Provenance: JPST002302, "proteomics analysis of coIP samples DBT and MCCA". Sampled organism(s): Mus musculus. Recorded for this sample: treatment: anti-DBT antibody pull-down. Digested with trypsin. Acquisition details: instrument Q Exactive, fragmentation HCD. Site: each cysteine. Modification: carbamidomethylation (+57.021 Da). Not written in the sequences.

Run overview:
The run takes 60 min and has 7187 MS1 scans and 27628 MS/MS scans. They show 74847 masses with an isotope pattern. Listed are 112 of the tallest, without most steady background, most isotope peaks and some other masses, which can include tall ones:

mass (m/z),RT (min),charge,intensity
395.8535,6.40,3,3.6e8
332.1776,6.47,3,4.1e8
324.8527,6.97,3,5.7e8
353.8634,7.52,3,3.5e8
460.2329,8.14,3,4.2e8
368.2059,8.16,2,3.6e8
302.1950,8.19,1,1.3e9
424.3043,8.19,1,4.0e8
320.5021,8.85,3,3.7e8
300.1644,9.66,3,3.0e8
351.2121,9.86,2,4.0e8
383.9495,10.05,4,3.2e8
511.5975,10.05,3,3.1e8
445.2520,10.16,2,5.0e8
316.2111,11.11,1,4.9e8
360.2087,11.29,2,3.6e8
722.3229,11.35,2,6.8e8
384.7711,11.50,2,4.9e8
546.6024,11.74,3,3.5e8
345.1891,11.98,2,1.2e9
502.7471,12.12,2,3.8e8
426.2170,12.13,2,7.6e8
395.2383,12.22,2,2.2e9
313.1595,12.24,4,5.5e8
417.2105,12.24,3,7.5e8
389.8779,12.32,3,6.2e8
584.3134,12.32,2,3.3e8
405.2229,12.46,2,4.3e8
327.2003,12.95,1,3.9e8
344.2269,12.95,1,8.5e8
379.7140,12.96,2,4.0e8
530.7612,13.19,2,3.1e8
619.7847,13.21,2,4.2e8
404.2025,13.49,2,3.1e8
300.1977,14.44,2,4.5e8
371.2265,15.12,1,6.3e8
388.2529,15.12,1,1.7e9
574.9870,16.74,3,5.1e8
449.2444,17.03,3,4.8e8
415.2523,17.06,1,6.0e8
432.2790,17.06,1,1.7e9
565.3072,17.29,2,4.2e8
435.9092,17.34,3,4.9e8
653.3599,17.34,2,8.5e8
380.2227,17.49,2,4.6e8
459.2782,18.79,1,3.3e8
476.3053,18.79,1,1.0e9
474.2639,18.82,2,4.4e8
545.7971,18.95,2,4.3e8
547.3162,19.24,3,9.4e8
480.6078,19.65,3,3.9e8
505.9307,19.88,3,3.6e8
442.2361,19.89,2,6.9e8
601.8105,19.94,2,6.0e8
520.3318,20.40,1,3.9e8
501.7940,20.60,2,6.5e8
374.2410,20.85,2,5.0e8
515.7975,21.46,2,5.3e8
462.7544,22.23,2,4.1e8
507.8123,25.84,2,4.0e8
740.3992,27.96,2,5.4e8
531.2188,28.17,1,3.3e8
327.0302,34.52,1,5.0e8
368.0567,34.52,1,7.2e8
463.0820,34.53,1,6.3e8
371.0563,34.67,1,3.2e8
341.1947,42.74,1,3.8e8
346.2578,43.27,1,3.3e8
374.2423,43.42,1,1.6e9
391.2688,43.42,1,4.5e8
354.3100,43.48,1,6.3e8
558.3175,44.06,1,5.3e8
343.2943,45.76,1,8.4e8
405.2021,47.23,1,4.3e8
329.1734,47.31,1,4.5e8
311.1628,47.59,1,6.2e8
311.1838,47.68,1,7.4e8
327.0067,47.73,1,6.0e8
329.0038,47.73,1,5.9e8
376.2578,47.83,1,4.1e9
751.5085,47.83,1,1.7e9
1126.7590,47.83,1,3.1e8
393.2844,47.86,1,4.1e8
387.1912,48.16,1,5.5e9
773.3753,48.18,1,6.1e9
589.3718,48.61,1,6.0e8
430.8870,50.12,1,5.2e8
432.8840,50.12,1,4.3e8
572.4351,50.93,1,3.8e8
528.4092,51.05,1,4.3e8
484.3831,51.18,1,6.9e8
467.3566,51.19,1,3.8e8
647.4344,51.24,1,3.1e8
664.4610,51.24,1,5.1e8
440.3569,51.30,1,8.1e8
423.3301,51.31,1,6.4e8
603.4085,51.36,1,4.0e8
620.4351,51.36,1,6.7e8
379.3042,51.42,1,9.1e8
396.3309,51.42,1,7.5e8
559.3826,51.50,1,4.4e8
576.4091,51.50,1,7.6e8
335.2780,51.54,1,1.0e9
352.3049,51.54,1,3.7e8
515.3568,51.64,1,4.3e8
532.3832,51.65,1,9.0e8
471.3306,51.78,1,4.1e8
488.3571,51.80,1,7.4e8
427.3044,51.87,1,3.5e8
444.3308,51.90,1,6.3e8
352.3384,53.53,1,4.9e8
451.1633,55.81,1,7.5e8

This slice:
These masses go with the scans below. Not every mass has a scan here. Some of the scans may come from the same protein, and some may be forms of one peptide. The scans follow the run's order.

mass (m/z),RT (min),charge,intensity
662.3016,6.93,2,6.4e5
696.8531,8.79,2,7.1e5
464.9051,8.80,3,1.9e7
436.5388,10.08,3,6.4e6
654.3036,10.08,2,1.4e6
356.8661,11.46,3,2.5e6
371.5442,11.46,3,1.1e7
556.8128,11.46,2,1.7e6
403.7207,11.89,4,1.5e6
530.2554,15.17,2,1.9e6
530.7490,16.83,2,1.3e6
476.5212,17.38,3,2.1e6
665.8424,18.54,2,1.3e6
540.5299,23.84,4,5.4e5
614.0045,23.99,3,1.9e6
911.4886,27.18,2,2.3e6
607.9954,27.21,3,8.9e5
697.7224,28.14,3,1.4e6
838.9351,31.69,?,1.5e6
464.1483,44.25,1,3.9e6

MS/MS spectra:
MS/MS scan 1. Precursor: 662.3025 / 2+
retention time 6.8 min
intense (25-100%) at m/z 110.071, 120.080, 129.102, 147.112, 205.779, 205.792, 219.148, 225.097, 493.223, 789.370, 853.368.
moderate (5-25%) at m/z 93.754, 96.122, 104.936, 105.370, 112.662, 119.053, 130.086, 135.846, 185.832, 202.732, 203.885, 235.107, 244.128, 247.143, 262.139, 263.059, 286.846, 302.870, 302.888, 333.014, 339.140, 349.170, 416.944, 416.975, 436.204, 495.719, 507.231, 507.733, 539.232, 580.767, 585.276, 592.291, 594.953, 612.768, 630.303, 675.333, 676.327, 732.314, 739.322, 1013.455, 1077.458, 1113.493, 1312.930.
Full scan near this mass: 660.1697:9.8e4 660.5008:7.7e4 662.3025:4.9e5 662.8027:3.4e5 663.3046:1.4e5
Best candidate: VFSHNM[Oxidation]VGSSDK, very high, 99%
Source protein: Myosin-binding protein C, cardiac-type (Mybpc3, O70468)
Annotated peaks: 147.112 [y1], 262.139 [y2], 349.170 [y3], 436.204 [y4], 493.223 [y5], 592.291 [y6], 739.322 [y7], 853.368 [y8], 495.719 [y9++], 1077.458 [y10], 539.232 [y10++], 612.768 [y11++], 247.143 [b2], 585.276 [b5], 732.314 [b6], 129.102 [y1-H2O], 130.086 [y1-NH3], 244.128 [y2-H2O], 675.333 [y7-CH4SO], 789.370 [y8-CH4SO], 1013.455 [y10-CH4SO], 507.231 [y10-CH4SO++], 580.767 [y11-CH4SO++], 1113.493 [b11-CH4SO], 219.148 [a2], 630.303 [precursor-CH4SO++], 225.097 [int. SH], 235.107 [int. FS], 339.140 [int. SHN], 110.071 [H immonium], 120.080 [F immonium], 507.733 [y10-CH4SO++ isotope]

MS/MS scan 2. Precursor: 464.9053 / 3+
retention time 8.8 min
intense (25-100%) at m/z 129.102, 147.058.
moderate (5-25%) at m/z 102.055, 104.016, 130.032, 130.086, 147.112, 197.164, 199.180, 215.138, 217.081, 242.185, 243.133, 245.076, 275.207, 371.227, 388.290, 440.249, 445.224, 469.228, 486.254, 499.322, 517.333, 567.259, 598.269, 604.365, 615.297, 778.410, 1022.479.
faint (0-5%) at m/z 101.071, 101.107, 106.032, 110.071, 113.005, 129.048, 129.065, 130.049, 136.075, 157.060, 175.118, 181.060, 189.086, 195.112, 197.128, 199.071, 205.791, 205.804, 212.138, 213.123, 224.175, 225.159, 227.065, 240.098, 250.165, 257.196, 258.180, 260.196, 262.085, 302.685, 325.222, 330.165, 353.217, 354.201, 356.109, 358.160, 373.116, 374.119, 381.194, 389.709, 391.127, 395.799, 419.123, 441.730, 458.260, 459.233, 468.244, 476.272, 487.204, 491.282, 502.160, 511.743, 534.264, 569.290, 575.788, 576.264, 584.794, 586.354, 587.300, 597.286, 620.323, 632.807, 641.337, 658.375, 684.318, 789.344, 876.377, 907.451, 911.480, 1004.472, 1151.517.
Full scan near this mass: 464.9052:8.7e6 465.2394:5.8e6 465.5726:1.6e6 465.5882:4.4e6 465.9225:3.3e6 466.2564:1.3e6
Best candidate: KLEDECTELKK, very high, 99%
Source protein: Myosin-7B (Myh7b, A2AQP0)
Annotated peaks: 147.112 [y1], 275.207 [y2], 388.290 [y3], 517.333 [y4], 778.410 [y6], 389.709 [y6++], 907.451 [y7], 1022.479 [y8], 511.743 [y8++], 1151.517 [y9], 576.264 [y9++], 632.807 [y10++], 242.185 [b2], 371.227 [b3], 486.254 [b4], 615.297 [b5], 876.377 [b7], 129.102 [y1-H2O], 130.086 [y1-NH3], 257.196 [y2-H2O], 258.180 [y2-NH3], 499.322 [y4-H2O], 250.165 [y4-H2O++], 381.194 [y6-NH3++], 445.224 [y7-H2O++], 1004.472 [y8-H2O], 567.259 [y9-H2O++], 224.175 [b2-H2O], 225.159 [b2-NH3], 353.217 [b3-H2O], 354.201 [b3-NH3], 468.244 [b4-H2O], 469.228 [b4-NH3], 597.286 [b5-H2O], 598.269 [b5-NH3], 101.107 [a1], 458.260 [a4], 587.300 [a5], 459.233 [precursor-NH3+++], 356.109 [int. EDE-H2O], 358.160 [int. LED], 373.116 [int. ECT-H2O], 374.119 [int. EDE], 391.127 [int. ECT], 487.204 [int. LEDE], 102.055 [E immonium]

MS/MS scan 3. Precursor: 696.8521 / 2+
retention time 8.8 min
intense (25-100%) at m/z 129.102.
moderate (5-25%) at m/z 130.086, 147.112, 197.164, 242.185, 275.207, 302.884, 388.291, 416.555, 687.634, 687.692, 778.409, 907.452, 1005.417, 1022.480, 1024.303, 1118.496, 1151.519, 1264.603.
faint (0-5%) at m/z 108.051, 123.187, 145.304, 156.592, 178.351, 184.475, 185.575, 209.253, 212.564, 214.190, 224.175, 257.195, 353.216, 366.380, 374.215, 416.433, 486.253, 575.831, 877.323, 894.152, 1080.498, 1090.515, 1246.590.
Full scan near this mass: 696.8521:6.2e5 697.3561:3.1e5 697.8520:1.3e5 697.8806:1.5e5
Same neutral mass as scan 2, at another charge and at about the same time. Shared peaks include that scan's b4, y1, y2, y3, y6, y7, y8 and y9.
Best candidate: KLEDECTELKK, very high, 99%
Source protein: Myosin-7B (Myh7b, A2AQP0)
Annotated peaks: 147.112 [y1], 275.207 [y2], 388.291 [y3], 778.409 [y6], 907.452 [y7], 1022.480 [y8], 1151.519 [y9], 1264.603 [y10], 242.185 [b2], 486.253 [b4], 1005.417 [b8], 1118.496 [b9], 1246.590 [b10], 129.102 [y1-H2O], 130.086 [y1-NH3], 257.195 [y2-H2O], 224.175 [b2-H2O], 353.216 [b3-H2O], 214.190 [a2]

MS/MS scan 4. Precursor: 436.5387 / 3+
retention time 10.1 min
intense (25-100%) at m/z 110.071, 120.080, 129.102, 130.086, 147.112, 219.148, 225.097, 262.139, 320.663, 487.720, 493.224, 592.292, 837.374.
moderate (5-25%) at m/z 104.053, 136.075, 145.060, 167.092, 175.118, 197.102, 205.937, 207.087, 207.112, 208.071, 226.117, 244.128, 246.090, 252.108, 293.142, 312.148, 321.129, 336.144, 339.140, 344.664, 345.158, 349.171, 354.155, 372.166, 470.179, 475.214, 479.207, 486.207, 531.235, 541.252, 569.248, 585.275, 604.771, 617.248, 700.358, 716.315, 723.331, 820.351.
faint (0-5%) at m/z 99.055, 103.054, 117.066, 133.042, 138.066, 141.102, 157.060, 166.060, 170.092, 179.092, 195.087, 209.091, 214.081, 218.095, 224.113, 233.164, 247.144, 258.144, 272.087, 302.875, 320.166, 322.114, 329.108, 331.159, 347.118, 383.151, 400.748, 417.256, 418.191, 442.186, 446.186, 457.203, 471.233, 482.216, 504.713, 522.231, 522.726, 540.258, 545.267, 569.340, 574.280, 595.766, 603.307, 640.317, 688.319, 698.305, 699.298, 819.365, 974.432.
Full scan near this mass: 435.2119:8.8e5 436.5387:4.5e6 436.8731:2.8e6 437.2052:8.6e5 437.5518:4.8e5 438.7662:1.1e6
Against scan 1, this peptide measures about 16.00 Da lighter. The peaks in common include scan 1's b2, b5, y1, y2, y3, y5 and y6. Moved by the same mass, divided by the ion's charge: scan 1's b6 to 716.315, y7 to 723.331, y8 to 837.374, y9++ to 487.720, y10++ to 531.235.
Best candidate: VFSHNMVGSSDK, very high, 99%
Source protein: Myosin-binding protein C, cardiac-type (Mybpc3, O70468)
Annotated peaks: 147.112 [y1], 262.139 [y2], 349.171 [y3], 493.224 [y5], 592.292 [y6], 723.331 [y7], 837.374 [y8], 974.432 [y9], 487.720 [y9++], 531.235 [y10++], 604.771 [y11++], 247.144 [b2], 471.233 [b4], 585.275 [b5], 293.142 [b5++], 716.315 [b6], 129.102 [y1-H2O], 130.086 [y1-NH3], 244.128 [y2-H2O], 331.159 [y3-H2O], 418.191 [y4-H2O], 475.214 [y5-H2O], 574.280 [y6-H2O], 819.365 [y8-H2O], 820.351 [y8-NH3], 479.207 [y9-NH3++], 522.231 [y10-H2O++], 522.726 [y10-NH3++], 595.766 [y11-H2O++], 698.305 [b6-H2O], 219.148 [a2], 688.319 [a6], 117.066 [int. GS-CO], 145.060 [int. GS], 197.102 [int. SH-CO], 207.087 [int. SH-H2O], 218.095 [int. NM-CO], 224.113 [int. HN-CO], 225.097 [int. SH], 246.090 [int. NM], 252.108 [int. HN], 321.129 [int. SHN-H2O], 339.140 [int. SHN], 345.158 [int. NMV], 347.118 [int. GSSD], 354.155 [int. FSH-H2O], 372.166 [int. FSH], 383.151 [int. HNM], 470.179 [int. SHNM], 482.216 [int. HNMV], 486.207 [int. FSHN], 104.053 [M immonium], 110.071 [H immonium], 120.080 [F immonium]

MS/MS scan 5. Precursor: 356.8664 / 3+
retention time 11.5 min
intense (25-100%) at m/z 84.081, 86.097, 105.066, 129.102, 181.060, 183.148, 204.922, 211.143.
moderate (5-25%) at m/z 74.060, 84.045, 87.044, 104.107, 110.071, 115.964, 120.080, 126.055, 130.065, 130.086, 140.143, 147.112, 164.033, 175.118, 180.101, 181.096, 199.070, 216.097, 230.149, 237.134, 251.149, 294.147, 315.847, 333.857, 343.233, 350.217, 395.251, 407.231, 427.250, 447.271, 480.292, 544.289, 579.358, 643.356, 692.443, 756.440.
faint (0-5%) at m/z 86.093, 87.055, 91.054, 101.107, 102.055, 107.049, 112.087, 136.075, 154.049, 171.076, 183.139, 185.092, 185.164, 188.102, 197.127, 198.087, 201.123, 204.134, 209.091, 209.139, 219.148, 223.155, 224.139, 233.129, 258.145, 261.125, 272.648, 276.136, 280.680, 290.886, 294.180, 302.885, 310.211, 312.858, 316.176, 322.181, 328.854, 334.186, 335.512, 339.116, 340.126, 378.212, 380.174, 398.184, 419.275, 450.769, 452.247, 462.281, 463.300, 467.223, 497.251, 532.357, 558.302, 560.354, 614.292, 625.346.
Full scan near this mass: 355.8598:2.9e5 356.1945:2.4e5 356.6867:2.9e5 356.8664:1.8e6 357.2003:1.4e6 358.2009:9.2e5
Best candidate: SQPLVHLM[Oxidation]K, very high, 99%
Source protein: SEC24 homolog B, COPII coat complex component (Sec24b, Q80ZX0)
Annotated peaks: 147.112 [y1], 74.060 [y1++], 294.147 [y2], 407.231 [y3], 544.289 [y4], 272.648 [y4++], 643.356 [y5], 322.181 [y5++], 756.440 [y6], 427.250 [y7++], 216.097 [b2], 129.102 [y1-H2O], 130.086 [y1-NH3], 230.149 [y2-CH4SO], 276.136 [y2-H2O], 343.233 [y3-CH4SO], 480.292 [y4-CH4SO], 579.358 [y5-CH4SO], 692.443 [y6-CH4SO], 395.251 [y7-CH4SO++], 198.087 [b2-H2O], 199.070 [b2-NH3], 188.102 [a2], 310.211 [int. PLV], 350.217 [int. LVH], 398.184 [int. HLM[Oxidation]], 447.271 [int. PLVH], 463.300 [int. LVHL], 497.251 [int. VHLM[Oxidation]], 560.354 [int. PLVHL], 84.045 [Q-NH3 immonium], 84.081 [K-NH3 immonium], 86.097 [L/I immonium], 101.107 [K immonium], 110.071 [H immonium]

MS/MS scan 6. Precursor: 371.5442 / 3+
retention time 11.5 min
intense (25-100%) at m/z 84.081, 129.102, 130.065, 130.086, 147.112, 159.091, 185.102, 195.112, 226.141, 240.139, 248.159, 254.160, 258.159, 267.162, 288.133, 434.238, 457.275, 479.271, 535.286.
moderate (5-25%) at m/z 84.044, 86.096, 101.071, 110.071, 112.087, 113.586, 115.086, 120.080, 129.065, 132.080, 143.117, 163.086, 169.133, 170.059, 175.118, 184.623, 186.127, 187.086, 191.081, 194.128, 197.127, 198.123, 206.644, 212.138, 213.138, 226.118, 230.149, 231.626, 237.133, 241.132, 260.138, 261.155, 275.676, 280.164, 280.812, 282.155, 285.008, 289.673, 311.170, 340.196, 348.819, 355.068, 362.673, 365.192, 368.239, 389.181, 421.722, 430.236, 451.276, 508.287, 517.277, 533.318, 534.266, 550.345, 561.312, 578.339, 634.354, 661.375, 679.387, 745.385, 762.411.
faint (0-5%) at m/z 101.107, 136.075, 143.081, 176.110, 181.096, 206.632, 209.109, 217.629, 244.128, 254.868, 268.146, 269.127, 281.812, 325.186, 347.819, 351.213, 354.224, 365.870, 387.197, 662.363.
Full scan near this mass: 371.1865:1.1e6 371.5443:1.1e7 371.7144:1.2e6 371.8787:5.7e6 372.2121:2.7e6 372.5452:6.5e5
Best candidate: PRPQVTWTK, very high, 99%
Source protein: Myosin-binding protein C, cardiac-type (Mybpc3, O70468)
Annotated peaks: 147.112 [y1], 248.159 [y2], 434.238 [y3], 535.286 [y4], 268.146 [y4++], 634.354 [y5], 762.411 [y6], 430.236 [y7++], 508.287 [y8++], 254.160 [b2], 351.213 [b3], 176.110 [b3++], 479.271 [b4], 240.139 [b4++], 578.339 [b5], 289.673 [b5++], 679.387 [b6], 340.196 [b6++], 129.102 [y1-H2O], 130.086 [y1-NH3], 230.149 [y2-H2O], 209.109 [y3-NH3++], 517.277 [y4-H2O], 745.385 [y6-NH3], 421.722 [y7-NH3++], 237.133 [b2-NH3], 231.626 [b4-NH3++], 561.312 [b5-NH3], 661.375 [b6-H2O], 662.363 [b6-NH3], 451.276 [a4], 550.345 [a5], 365.870 [precursor-NH3+++], 198.123 [int. PQ-CO], 226.118 [int. PQ], 260.138 [int. TW-CO], 288.133 [int. TW], 325.186 [int. PQV], 389.181 [int. TWT], 84.044 [Q-NH3 immonium], 84.081 [K-NH3 immonium], 101.071 [Q immonium], 101.107 [K immonium], 112.087 [R-NH3 immonium], 159.091 [W immonium]

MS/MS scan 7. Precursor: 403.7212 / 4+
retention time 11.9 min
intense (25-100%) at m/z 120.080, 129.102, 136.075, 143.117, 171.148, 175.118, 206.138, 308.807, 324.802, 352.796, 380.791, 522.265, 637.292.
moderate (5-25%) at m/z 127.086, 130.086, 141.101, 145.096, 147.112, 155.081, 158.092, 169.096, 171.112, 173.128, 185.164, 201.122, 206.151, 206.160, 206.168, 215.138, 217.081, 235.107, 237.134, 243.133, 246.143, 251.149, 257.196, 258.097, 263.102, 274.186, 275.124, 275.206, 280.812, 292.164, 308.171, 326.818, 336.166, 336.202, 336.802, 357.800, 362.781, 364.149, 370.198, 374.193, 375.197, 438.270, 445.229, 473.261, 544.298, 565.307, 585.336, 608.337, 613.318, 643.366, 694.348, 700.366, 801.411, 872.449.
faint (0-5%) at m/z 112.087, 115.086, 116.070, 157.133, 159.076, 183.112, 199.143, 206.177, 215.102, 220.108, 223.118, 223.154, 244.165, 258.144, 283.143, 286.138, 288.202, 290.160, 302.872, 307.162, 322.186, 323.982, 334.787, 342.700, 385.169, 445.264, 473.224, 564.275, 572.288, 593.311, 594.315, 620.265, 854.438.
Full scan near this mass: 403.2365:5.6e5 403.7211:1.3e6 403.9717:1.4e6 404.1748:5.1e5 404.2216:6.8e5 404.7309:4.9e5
Best candidate: VVHHLGPATDFYKK, very high, 99%
Source protein: SEC24 homolog B, COPII coat complex component (Sec24b, Q80ZX0)
Annotated peaks: 147.112 [y1], 275.206 [y2], 438.270 [y3], 585.336 [y4], 700.366 [y5], 801.411 [y6], 872.449 [y7], 199.143 [b2], 336.202 [b3], 473.261 [b4], 237.134 [b4++], 643.366 [b6], 322.186 [b6++], 129.102 [y1-H2O], 130.086 [y1-NH3], 257.196 [y2-H2O], 854.438 [y7-H2O], 171.148 [a2], 445.264 [a4], 308.171 [int. HLG], 364.149 [int. TDF], 374.193 [int. VHH], 385.169 [int. PATD], 445.229 [int. HHLG], 120.080 [F immonium], 136.075 [Y immonium]

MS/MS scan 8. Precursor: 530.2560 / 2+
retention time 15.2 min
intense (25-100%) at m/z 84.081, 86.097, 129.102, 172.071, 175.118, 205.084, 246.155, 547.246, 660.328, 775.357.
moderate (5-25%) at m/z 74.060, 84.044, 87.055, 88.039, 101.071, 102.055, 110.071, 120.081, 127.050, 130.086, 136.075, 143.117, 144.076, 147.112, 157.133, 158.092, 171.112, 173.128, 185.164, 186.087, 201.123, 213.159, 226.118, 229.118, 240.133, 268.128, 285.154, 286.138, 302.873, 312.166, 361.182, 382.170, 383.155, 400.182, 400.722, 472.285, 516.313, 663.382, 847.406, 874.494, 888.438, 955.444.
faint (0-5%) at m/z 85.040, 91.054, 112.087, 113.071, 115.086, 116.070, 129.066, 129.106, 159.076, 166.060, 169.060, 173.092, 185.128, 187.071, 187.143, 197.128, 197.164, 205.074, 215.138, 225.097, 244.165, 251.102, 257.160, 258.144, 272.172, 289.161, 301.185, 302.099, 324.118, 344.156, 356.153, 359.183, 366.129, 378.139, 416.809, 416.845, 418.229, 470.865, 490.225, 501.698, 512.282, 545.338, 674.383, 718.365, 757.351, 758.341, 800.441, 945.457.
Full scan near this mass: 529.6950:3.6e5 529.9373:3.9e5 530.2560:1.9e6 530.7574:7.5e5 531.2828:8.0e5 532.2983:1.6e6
Best candidate: NGLDLGEDAR, very high, 99%
Source protein: Myosin-binding protein C, cardiac-type (Mybpc3, O70468)
Annotated peaks: 175.118 [y1], 246.155 [y2], 361.182 [y3], 490.225 [y4], 547.246 [y5], 660.328 [y6], 775.357 [y7], 888.438 [y8], 945.457 [y9], 172.071 [b2], 285.154 [b3], 400.182 [b4], 158.092 [y1-NH3], 344.156 [y3-NH3], 757.351 [y7-H2O], 268.128 [b3-NH3], 382.170 [b4-H2O], 383.155 [b4-NH3], 87.055 [a1], 144.076 [a2], 257.160 [a3], 143.117 [int. GL-CO], 159.076 [int. GE-CO], 169.060 [int. GE-H2O], 171.112 [int. GL], 187.071 [int. GE], 201.123 [int. LD-CO], 229.118 [int. LD], 286.138 [int. GLD], 302.099 [int. GED], 84.044 [E-H2O immonium], 86.097 [L/I immonium], 88.039 [D immonium], 102.055 [E immonium], 112.087 [R-NH3 immonium]

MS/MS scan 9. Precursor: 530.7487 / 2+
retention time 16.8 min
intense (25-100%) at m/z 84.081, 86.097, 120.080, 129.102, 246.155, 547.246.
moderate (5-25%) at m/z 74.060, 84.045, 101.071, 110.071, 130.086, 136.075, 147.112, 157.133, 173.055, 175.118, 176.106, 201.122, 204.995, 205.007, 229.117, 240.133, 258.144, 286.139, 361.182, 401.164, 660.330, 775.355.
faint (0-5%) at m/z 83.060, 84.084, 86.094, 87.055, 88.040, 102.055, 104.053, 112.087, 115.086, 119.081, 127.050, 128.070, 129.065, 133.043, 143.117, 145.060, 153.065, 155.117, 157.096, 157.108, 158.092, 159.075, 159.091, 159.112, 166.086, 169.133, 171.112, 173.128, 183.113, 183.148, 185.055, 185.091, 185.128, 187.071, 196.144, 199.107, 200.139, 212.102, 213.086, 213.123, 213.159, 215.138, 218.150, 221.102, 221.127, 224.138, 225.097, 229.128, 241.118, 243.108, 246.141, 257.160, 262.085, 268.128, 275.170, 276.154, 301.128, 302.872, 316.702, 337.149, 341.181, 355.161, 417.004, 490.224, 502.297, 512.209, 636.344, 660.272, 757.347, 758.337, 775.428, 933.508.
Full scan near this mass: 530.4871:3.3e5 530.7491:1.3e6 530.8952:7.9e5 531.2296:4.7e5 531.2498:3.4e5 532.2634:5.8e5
Relative to scan 8, the neutral mass is about 0.99 Da heavier. The peaks in common include scan 8's y1, y2, y3, y4, y5, y6 and y7. Moved by the same mass: that scan's b2 to 173.055, b3 to 286.139, b4 to 401.164.
Best candidate: N[Deamidated]GLDLGEDAR, very high, 98%
Source protein: Myosin-binding protein C, cardiac-type (Mybpc3, O70468)
Annotated peaks: 175.118 [y1], 246.155 [y2], 361.182 [y3], 490.224 [y4], 547.246 [y5], 660.330 [y6], 775.355 [y7], 173.055 [b2], 286.139 [b3], 401.164 [b4], 157.108 [y1-H2O], 158.092 [y1-NH3], 229.128 [y2-NH3], 757.347 [y7-H2O], 268.128 [b3-H2O], 88.040 [a1], 145.060 [a2], 258.144 [a3], 143.117 [int. GL-CO], 159.075 [int. GE-CO], 171.112 [int. GL], 187.071 [int. GE], 201.122 [int. LD-CO], 229.117 [int. LD], 84.045 [E-H2O immonium], 86.097 [L/I immonium], 102.055 [E immonium], 112.087 [R-NH3 immonium]

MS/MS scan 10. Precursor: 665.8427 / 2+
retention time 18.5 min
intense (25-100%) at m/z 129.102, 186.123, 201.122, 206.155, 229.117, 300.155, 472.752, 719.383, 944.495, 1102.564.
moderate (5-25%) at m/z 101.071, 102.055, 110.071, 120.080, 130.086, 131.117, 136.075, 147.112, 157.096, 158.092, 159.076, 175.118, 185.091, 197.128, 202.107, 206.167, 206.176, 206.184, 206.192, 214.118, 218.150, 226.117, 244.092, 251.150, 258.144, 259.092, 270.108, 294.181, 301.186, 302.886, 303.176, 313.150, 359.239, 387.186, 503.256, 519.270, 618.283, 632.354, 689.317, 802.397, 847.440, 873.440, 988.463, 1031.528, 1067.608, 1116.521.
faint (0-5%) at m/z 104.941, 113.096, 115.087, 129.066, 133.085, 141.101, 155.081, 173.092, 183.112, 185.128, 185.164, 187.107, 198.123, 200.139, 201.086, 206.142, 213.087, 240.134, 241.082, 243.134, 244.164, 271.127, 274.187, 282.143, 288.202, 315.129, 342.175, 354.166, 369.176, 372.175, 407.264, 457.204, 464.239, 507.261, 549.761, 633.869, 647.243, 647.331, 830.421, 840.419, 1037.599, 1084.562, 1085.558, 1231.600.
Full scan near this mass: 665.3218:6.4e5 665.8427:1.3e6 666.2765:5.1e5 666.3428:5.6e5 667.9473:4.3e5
Best candidate: VT[Formyl]ASPQSLCALR, low, 60% or [Formyl]-VTASPQSLCALR, very low, 30%
Source protein: Alpha-2-macroglobulin (A2M, Q7SIH1, Bos taurus), a common contaminant
Annotated peaks, taking the likeliest candidate: 175.118 [y1], 288.202 [y2], 359.239 [y3], 519.270 [y4], 632.354 [y5], 719.383 [y6], 847.440 [y7], 944.495 [y8], 472.752 [y8++], 1031.528 [y9], 1102.564 [y10], 1231.600 [y11], 229.117 [b2], 300.155 [b3], 387.186 [b4], 158.092 [y1-NH3], 830.421 [y7-NH3], 464.239 [y8-NH3++], 507.261 [y9-H2O++], 1084.562 [y10-H2O], 282.143 [b3-H2O], 369.176 [b4-H2O], 201.122 [a2], 157.096 [int. SP-CO], 159.076 [int. AS], 173.092 [int. T[Formyl]A-CO], 185.091 [int. SP], 185.128 [int. AL], 198.123 [int. PQ-CO], 201.086 [int. T[Formyl]A], 226.117 [int. PQ], 313.150 [int. SPQ], 101.071 [Q immonium], 1085.558 [y10-H2O isotope]

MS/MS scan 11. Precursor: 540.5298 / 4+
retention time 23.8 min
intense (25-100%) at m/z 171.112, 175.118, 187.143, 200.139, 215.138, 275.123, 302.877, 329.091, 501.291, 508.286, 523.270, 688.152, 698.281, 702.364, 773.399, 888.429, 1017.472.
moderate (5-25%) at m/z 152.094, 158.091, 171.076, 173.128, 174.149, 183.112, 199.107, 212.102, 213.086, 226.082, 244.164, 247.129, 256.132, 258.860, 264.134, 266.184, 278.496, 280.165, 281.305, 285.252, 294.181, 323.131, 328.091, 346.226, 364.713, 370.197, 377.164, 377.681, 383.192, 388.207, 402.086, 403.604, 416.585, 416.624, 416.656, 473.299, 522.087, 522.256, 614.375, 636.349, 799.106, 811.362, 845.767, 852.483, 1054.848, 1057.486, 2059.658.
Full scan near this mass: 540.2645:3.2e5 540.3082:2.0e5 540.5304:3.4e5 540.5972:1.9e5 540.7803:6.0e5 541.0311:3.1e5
Best candidate: HHLIINEATLEDAGHYAVR, very high, 99%
Source protein: Myosin-binding protein C, cardiac-type (Mybpc3, O70468)
Annotated peaks: 175.118 [y1], 508.286 [y4], 702.364 [y6], 773.399 [y7], 888.429 [y8], 1017.472 [y9], 275.123 [b2], 388.207 [b3], 501.291 [b4], 614.375 [b5], 364.713 [b6++], 158.091 [y1-NH3], 370.197 [b3-H2O], 247.129 [a2], 473.299 [a4]

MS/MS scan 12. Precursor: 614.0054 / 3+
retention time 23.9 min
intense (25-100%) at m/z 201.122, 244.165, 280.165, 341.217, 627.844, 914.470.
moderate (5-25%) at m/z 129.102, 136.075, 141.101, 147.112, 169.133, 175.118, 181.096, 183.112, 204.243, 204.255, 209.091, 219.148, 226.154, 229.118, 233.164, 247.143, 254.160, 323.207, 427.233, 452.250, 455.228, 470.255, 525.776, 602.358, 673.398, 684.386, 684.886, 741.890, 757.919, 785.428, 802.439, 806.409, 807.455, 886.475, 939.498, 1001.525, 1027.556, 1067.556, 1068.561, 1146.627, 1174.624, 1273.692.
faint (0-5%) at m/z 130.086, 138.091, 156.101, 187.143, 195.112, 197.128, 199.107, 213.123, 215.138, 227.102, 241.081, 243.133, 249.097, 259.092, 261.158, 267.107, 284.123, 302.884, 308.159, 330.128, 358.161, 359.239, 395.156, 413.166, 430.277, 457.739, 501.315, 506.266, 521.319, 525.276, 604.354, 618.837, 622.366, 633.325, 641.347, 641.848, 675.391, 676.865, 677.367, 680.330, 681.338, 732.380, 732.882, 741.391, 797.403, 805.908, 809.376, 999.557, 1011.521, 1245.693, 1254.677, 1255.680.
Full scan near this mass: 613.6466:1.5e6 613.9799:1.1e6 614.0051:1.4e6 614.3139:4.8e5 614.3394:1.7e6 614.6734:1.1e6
Best candidate: EPVFIPRPGITYEPPK, very high, 99%
Source protein: Myosin-binding protein C, cardiac-type (Mybpc3, O70468)
Annotated peaks: 147.112 [y1], 244.165 [y2], 341.217 [y3], 470.255 [y4], 633.325 [y5], 1001.525 [y9], 1254.677 [y11], 627.844 [y11++], 684.386 [y12++], 757.919 [y13++], 807.455 [y14++], 227.102 [b2], 129.102 [y1-H2O], 130.086 [y1-NH3], 226.154 [y2-H2O], 323.207 [y3-H2O], 452.250 [y4-H2O], 618.837 [y11-H2O++], 209.091 [b2-H2O], 308.159 [b3-H2O], 455.228 [b4-H2O], 676.865 [b12-H2O++], 677.367 [b12-NH3++], 741.391 [b13-H2O++], 199.107 [a2], 521.319 [int. PRPGI], 622.366 [int. PRPGIT], 136.075 [Y immonium], 684.886 [y12++ isotope], 1255.680 [y11 isotope]

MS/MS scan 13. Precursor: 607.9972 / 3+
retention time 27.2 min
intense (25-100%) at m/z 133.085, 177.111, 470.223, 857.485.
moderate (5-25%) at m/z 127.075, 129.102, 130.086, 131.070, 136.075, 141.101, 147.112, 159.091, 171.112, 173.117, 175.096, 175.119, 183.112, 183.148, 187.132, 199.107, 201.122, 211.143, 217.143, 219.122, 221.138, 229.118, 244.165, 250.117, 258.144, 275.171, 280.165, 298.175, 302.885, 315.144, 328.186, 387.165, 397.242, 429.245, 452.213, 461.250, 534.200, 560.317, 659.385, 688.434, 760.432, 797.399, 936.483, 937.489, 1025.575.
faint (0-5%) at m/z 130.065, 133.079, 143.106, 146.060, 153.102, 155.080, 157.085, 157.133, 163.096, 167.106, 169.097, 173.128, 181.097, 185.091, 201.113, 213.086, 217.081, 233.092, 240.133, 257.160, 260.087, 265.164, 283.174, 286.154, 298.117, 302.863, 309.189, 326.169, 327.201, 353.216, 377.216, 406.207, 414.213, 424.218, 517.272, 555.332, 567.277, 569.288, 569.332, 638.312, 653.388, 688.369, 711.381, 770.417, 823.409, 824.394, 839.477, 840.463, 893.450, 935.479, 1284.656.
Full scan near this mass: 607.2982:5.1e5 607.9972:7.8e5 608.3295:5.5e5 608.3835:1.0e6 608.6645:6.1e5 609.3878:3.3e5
Best candidate: LDVPISGDPAPTVVWQK, very high, 99%
Source protein: Myosin-binding protein C, cardiac-type (Mybpc3, O70468)
Annotated peaks: 147.112 [y1], 275.171 [y2], 461.250 [y3], 560.317 [y4], 659.385 [y5], 760.432 [y6], 857.485 [y7], 429.245 [y7++], 1025.575 [y9], 1284.656 [y12], 229.118 [b2], 328.186 [b3], 797.399 [b8], 129.102 [y1-H2O], 130.086 [y1-NH3], 257.160 [y2-H2O], 258.144 [y2-NH3], 839.477 [y7-H2O], 840.463 [y7-NH3], 201.122 [a2], 260.087 [int. SGD], 280.165 [int. PIS-H2O], 298.175 [int. PIS], 397.242 [int. VPIS], 414.213 [int. VWQ], 470.223 [int. PISGD], 567.277 [int. PISGDP], 711.381 [int. PTVVWQ], 159.091 [W immonium]

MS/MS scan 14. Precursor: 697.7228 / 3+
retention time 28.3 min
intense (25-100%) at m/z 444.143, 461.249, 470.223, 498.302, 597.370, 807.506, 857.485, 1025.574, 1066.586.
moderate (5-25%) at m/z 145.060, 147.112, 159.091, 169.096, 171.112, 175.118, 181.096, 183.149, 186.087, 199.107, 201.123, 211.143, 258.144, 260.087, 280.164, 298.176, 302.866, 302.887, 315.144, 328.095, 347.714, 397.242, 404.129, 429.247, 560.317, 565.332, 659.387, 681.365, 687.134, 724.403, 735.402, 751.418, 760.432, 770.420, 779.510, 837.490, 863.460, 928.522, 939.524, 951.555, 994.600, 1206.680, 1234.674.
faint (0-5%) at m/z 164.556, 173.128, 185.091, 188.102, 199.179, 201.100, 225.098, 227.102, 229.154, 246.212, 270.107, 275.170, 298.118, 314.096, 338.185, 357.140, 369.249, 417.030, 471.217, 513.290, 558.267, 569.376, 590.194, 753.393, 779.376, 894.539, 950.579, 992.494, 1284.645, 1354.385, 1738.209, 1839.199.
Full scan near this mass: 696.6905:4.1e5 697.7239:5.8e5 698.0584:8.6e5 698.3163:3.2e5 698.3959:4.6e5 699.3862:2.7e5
Against scan 13, this peptide measures about 269.18 Da heavier. Shared peaks include scan 13's y3, y4, y5, y6, y7, y7++, y9 and y12. Shifted by that mass: scan 13's b2 to 498.302 (b4 here), b3 to 597.370 (b5 here), b8 to 1066.586 (b10 here).
Best candidate: LRLDVPISGDPAPTVVWQK, very high, 99%
Source protein: Myosin-binding protein C, cardiac-type (Mybpc3, O70468)
Annotated peaks: 147.112 [y1], 275.170 [y2], 461.249 [y3], 560.317 [y4], 659.387 [y5], 760.432 [y6], 857.485 [y7], 429.247 [y7++], 928.522 [y8], 1025.574 [y9], 513.290 [y9++], 1284.645 [y12], 498.302 [b4], 597.370 [b5], 347.714 [b6++], 807.506 [b7], 894.539 [b8], 951.555 [b9], 1066.586 [b10], 1234.674 [b12], 258.144 [y2-NH3], 569.376 [a5], 779.510 [a7], 1206.680 [a12], 145.060 [int. SG], 169.096 [int. PA], 171.112 [int. PT-CO], 173.128 [int. IS-CO], 181.096 [int. PT-H2O], 183.149 [int. PI-CO], 199.107 [int. PT], 201.123 [int. IS], 211.143 [int. PI], 260.087 [int. SGD], 270.107 [int. GDP], 280.164 [int. PIS-H2O], 298.176 [int. PIS], 315.144 [int. WQ], 357.140 [int. SGDP], 397.242 [int. VPIS], 470.223 [int. PISGD], 565.332 [int. PAPTVV], 159.091 [W immonium]

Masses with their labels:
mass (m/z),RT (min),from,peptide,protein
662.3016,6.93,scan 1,VFSHNM[Oxidation]VGSSDK,Mybpc3
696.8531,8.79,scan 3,KLEDECTELKK,Myh7b
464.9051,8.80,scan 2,KLEDECTELKK,Myh7b
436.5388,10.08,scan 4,VFSHNMVGSSDK,Mybpc3
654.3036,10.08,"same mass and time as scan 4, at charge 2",VFSHNMVGSSDK,Mybpc3
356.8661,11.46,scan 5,SQPLVHLM[Oxidation]K,Sec24b
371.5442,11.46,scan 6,PRPQVTWTK,Mybpc3
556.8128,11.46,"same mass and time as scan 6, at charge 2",PRPQVTWTK,Mybpc3
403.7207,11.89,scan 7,VVHHLGPATDFYKK,Sec24b
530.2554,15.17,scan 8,NGLDLGEDAR,Mybpc3
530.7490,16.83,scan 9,N[Deamidated]GLDLGEDAR,Mybpc3
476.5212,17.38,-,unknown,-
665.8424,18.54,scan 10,VT[Formyl]ASPQSLCALR (site uncertain),"A2M of Bos taurus, a contaminant"
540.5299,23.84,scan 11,HHLIINEATLEDAGHYAVR,Mybpc3
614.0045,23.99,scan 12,EPVFIPRPGITYEPPK,Mybpc3
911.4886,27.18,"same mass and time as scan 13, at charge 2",LDVPISGDPAPTVVWQK,Mybpc3
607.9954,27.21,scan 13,LDVPISGDPAPTVVWQK,Mybpc3
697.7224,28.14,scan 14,LRLDVPISGDPAPTVVWQK,Mybpc3
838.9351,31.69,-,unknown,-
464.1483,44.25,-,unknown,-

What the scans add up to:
- Scans 1, 4, 6, 8, 9, 11, 12, 13 and 14: 7 peptides of Myosin-binding protein C, cardiac-type (Mybpc3, O70468). These scans cover residues 506-524, 663-681, 997-1005, 1135-1146, 1152-1167 and 1213-1222 of its 1270 residues.
- Scans 5 and 7: 2 peptides of SEC24 homolog B, COPII coat complex component (Sec24b, Q80ZX0). These scans cover residues 820-833 and 1090-1098 of its 1251 residues.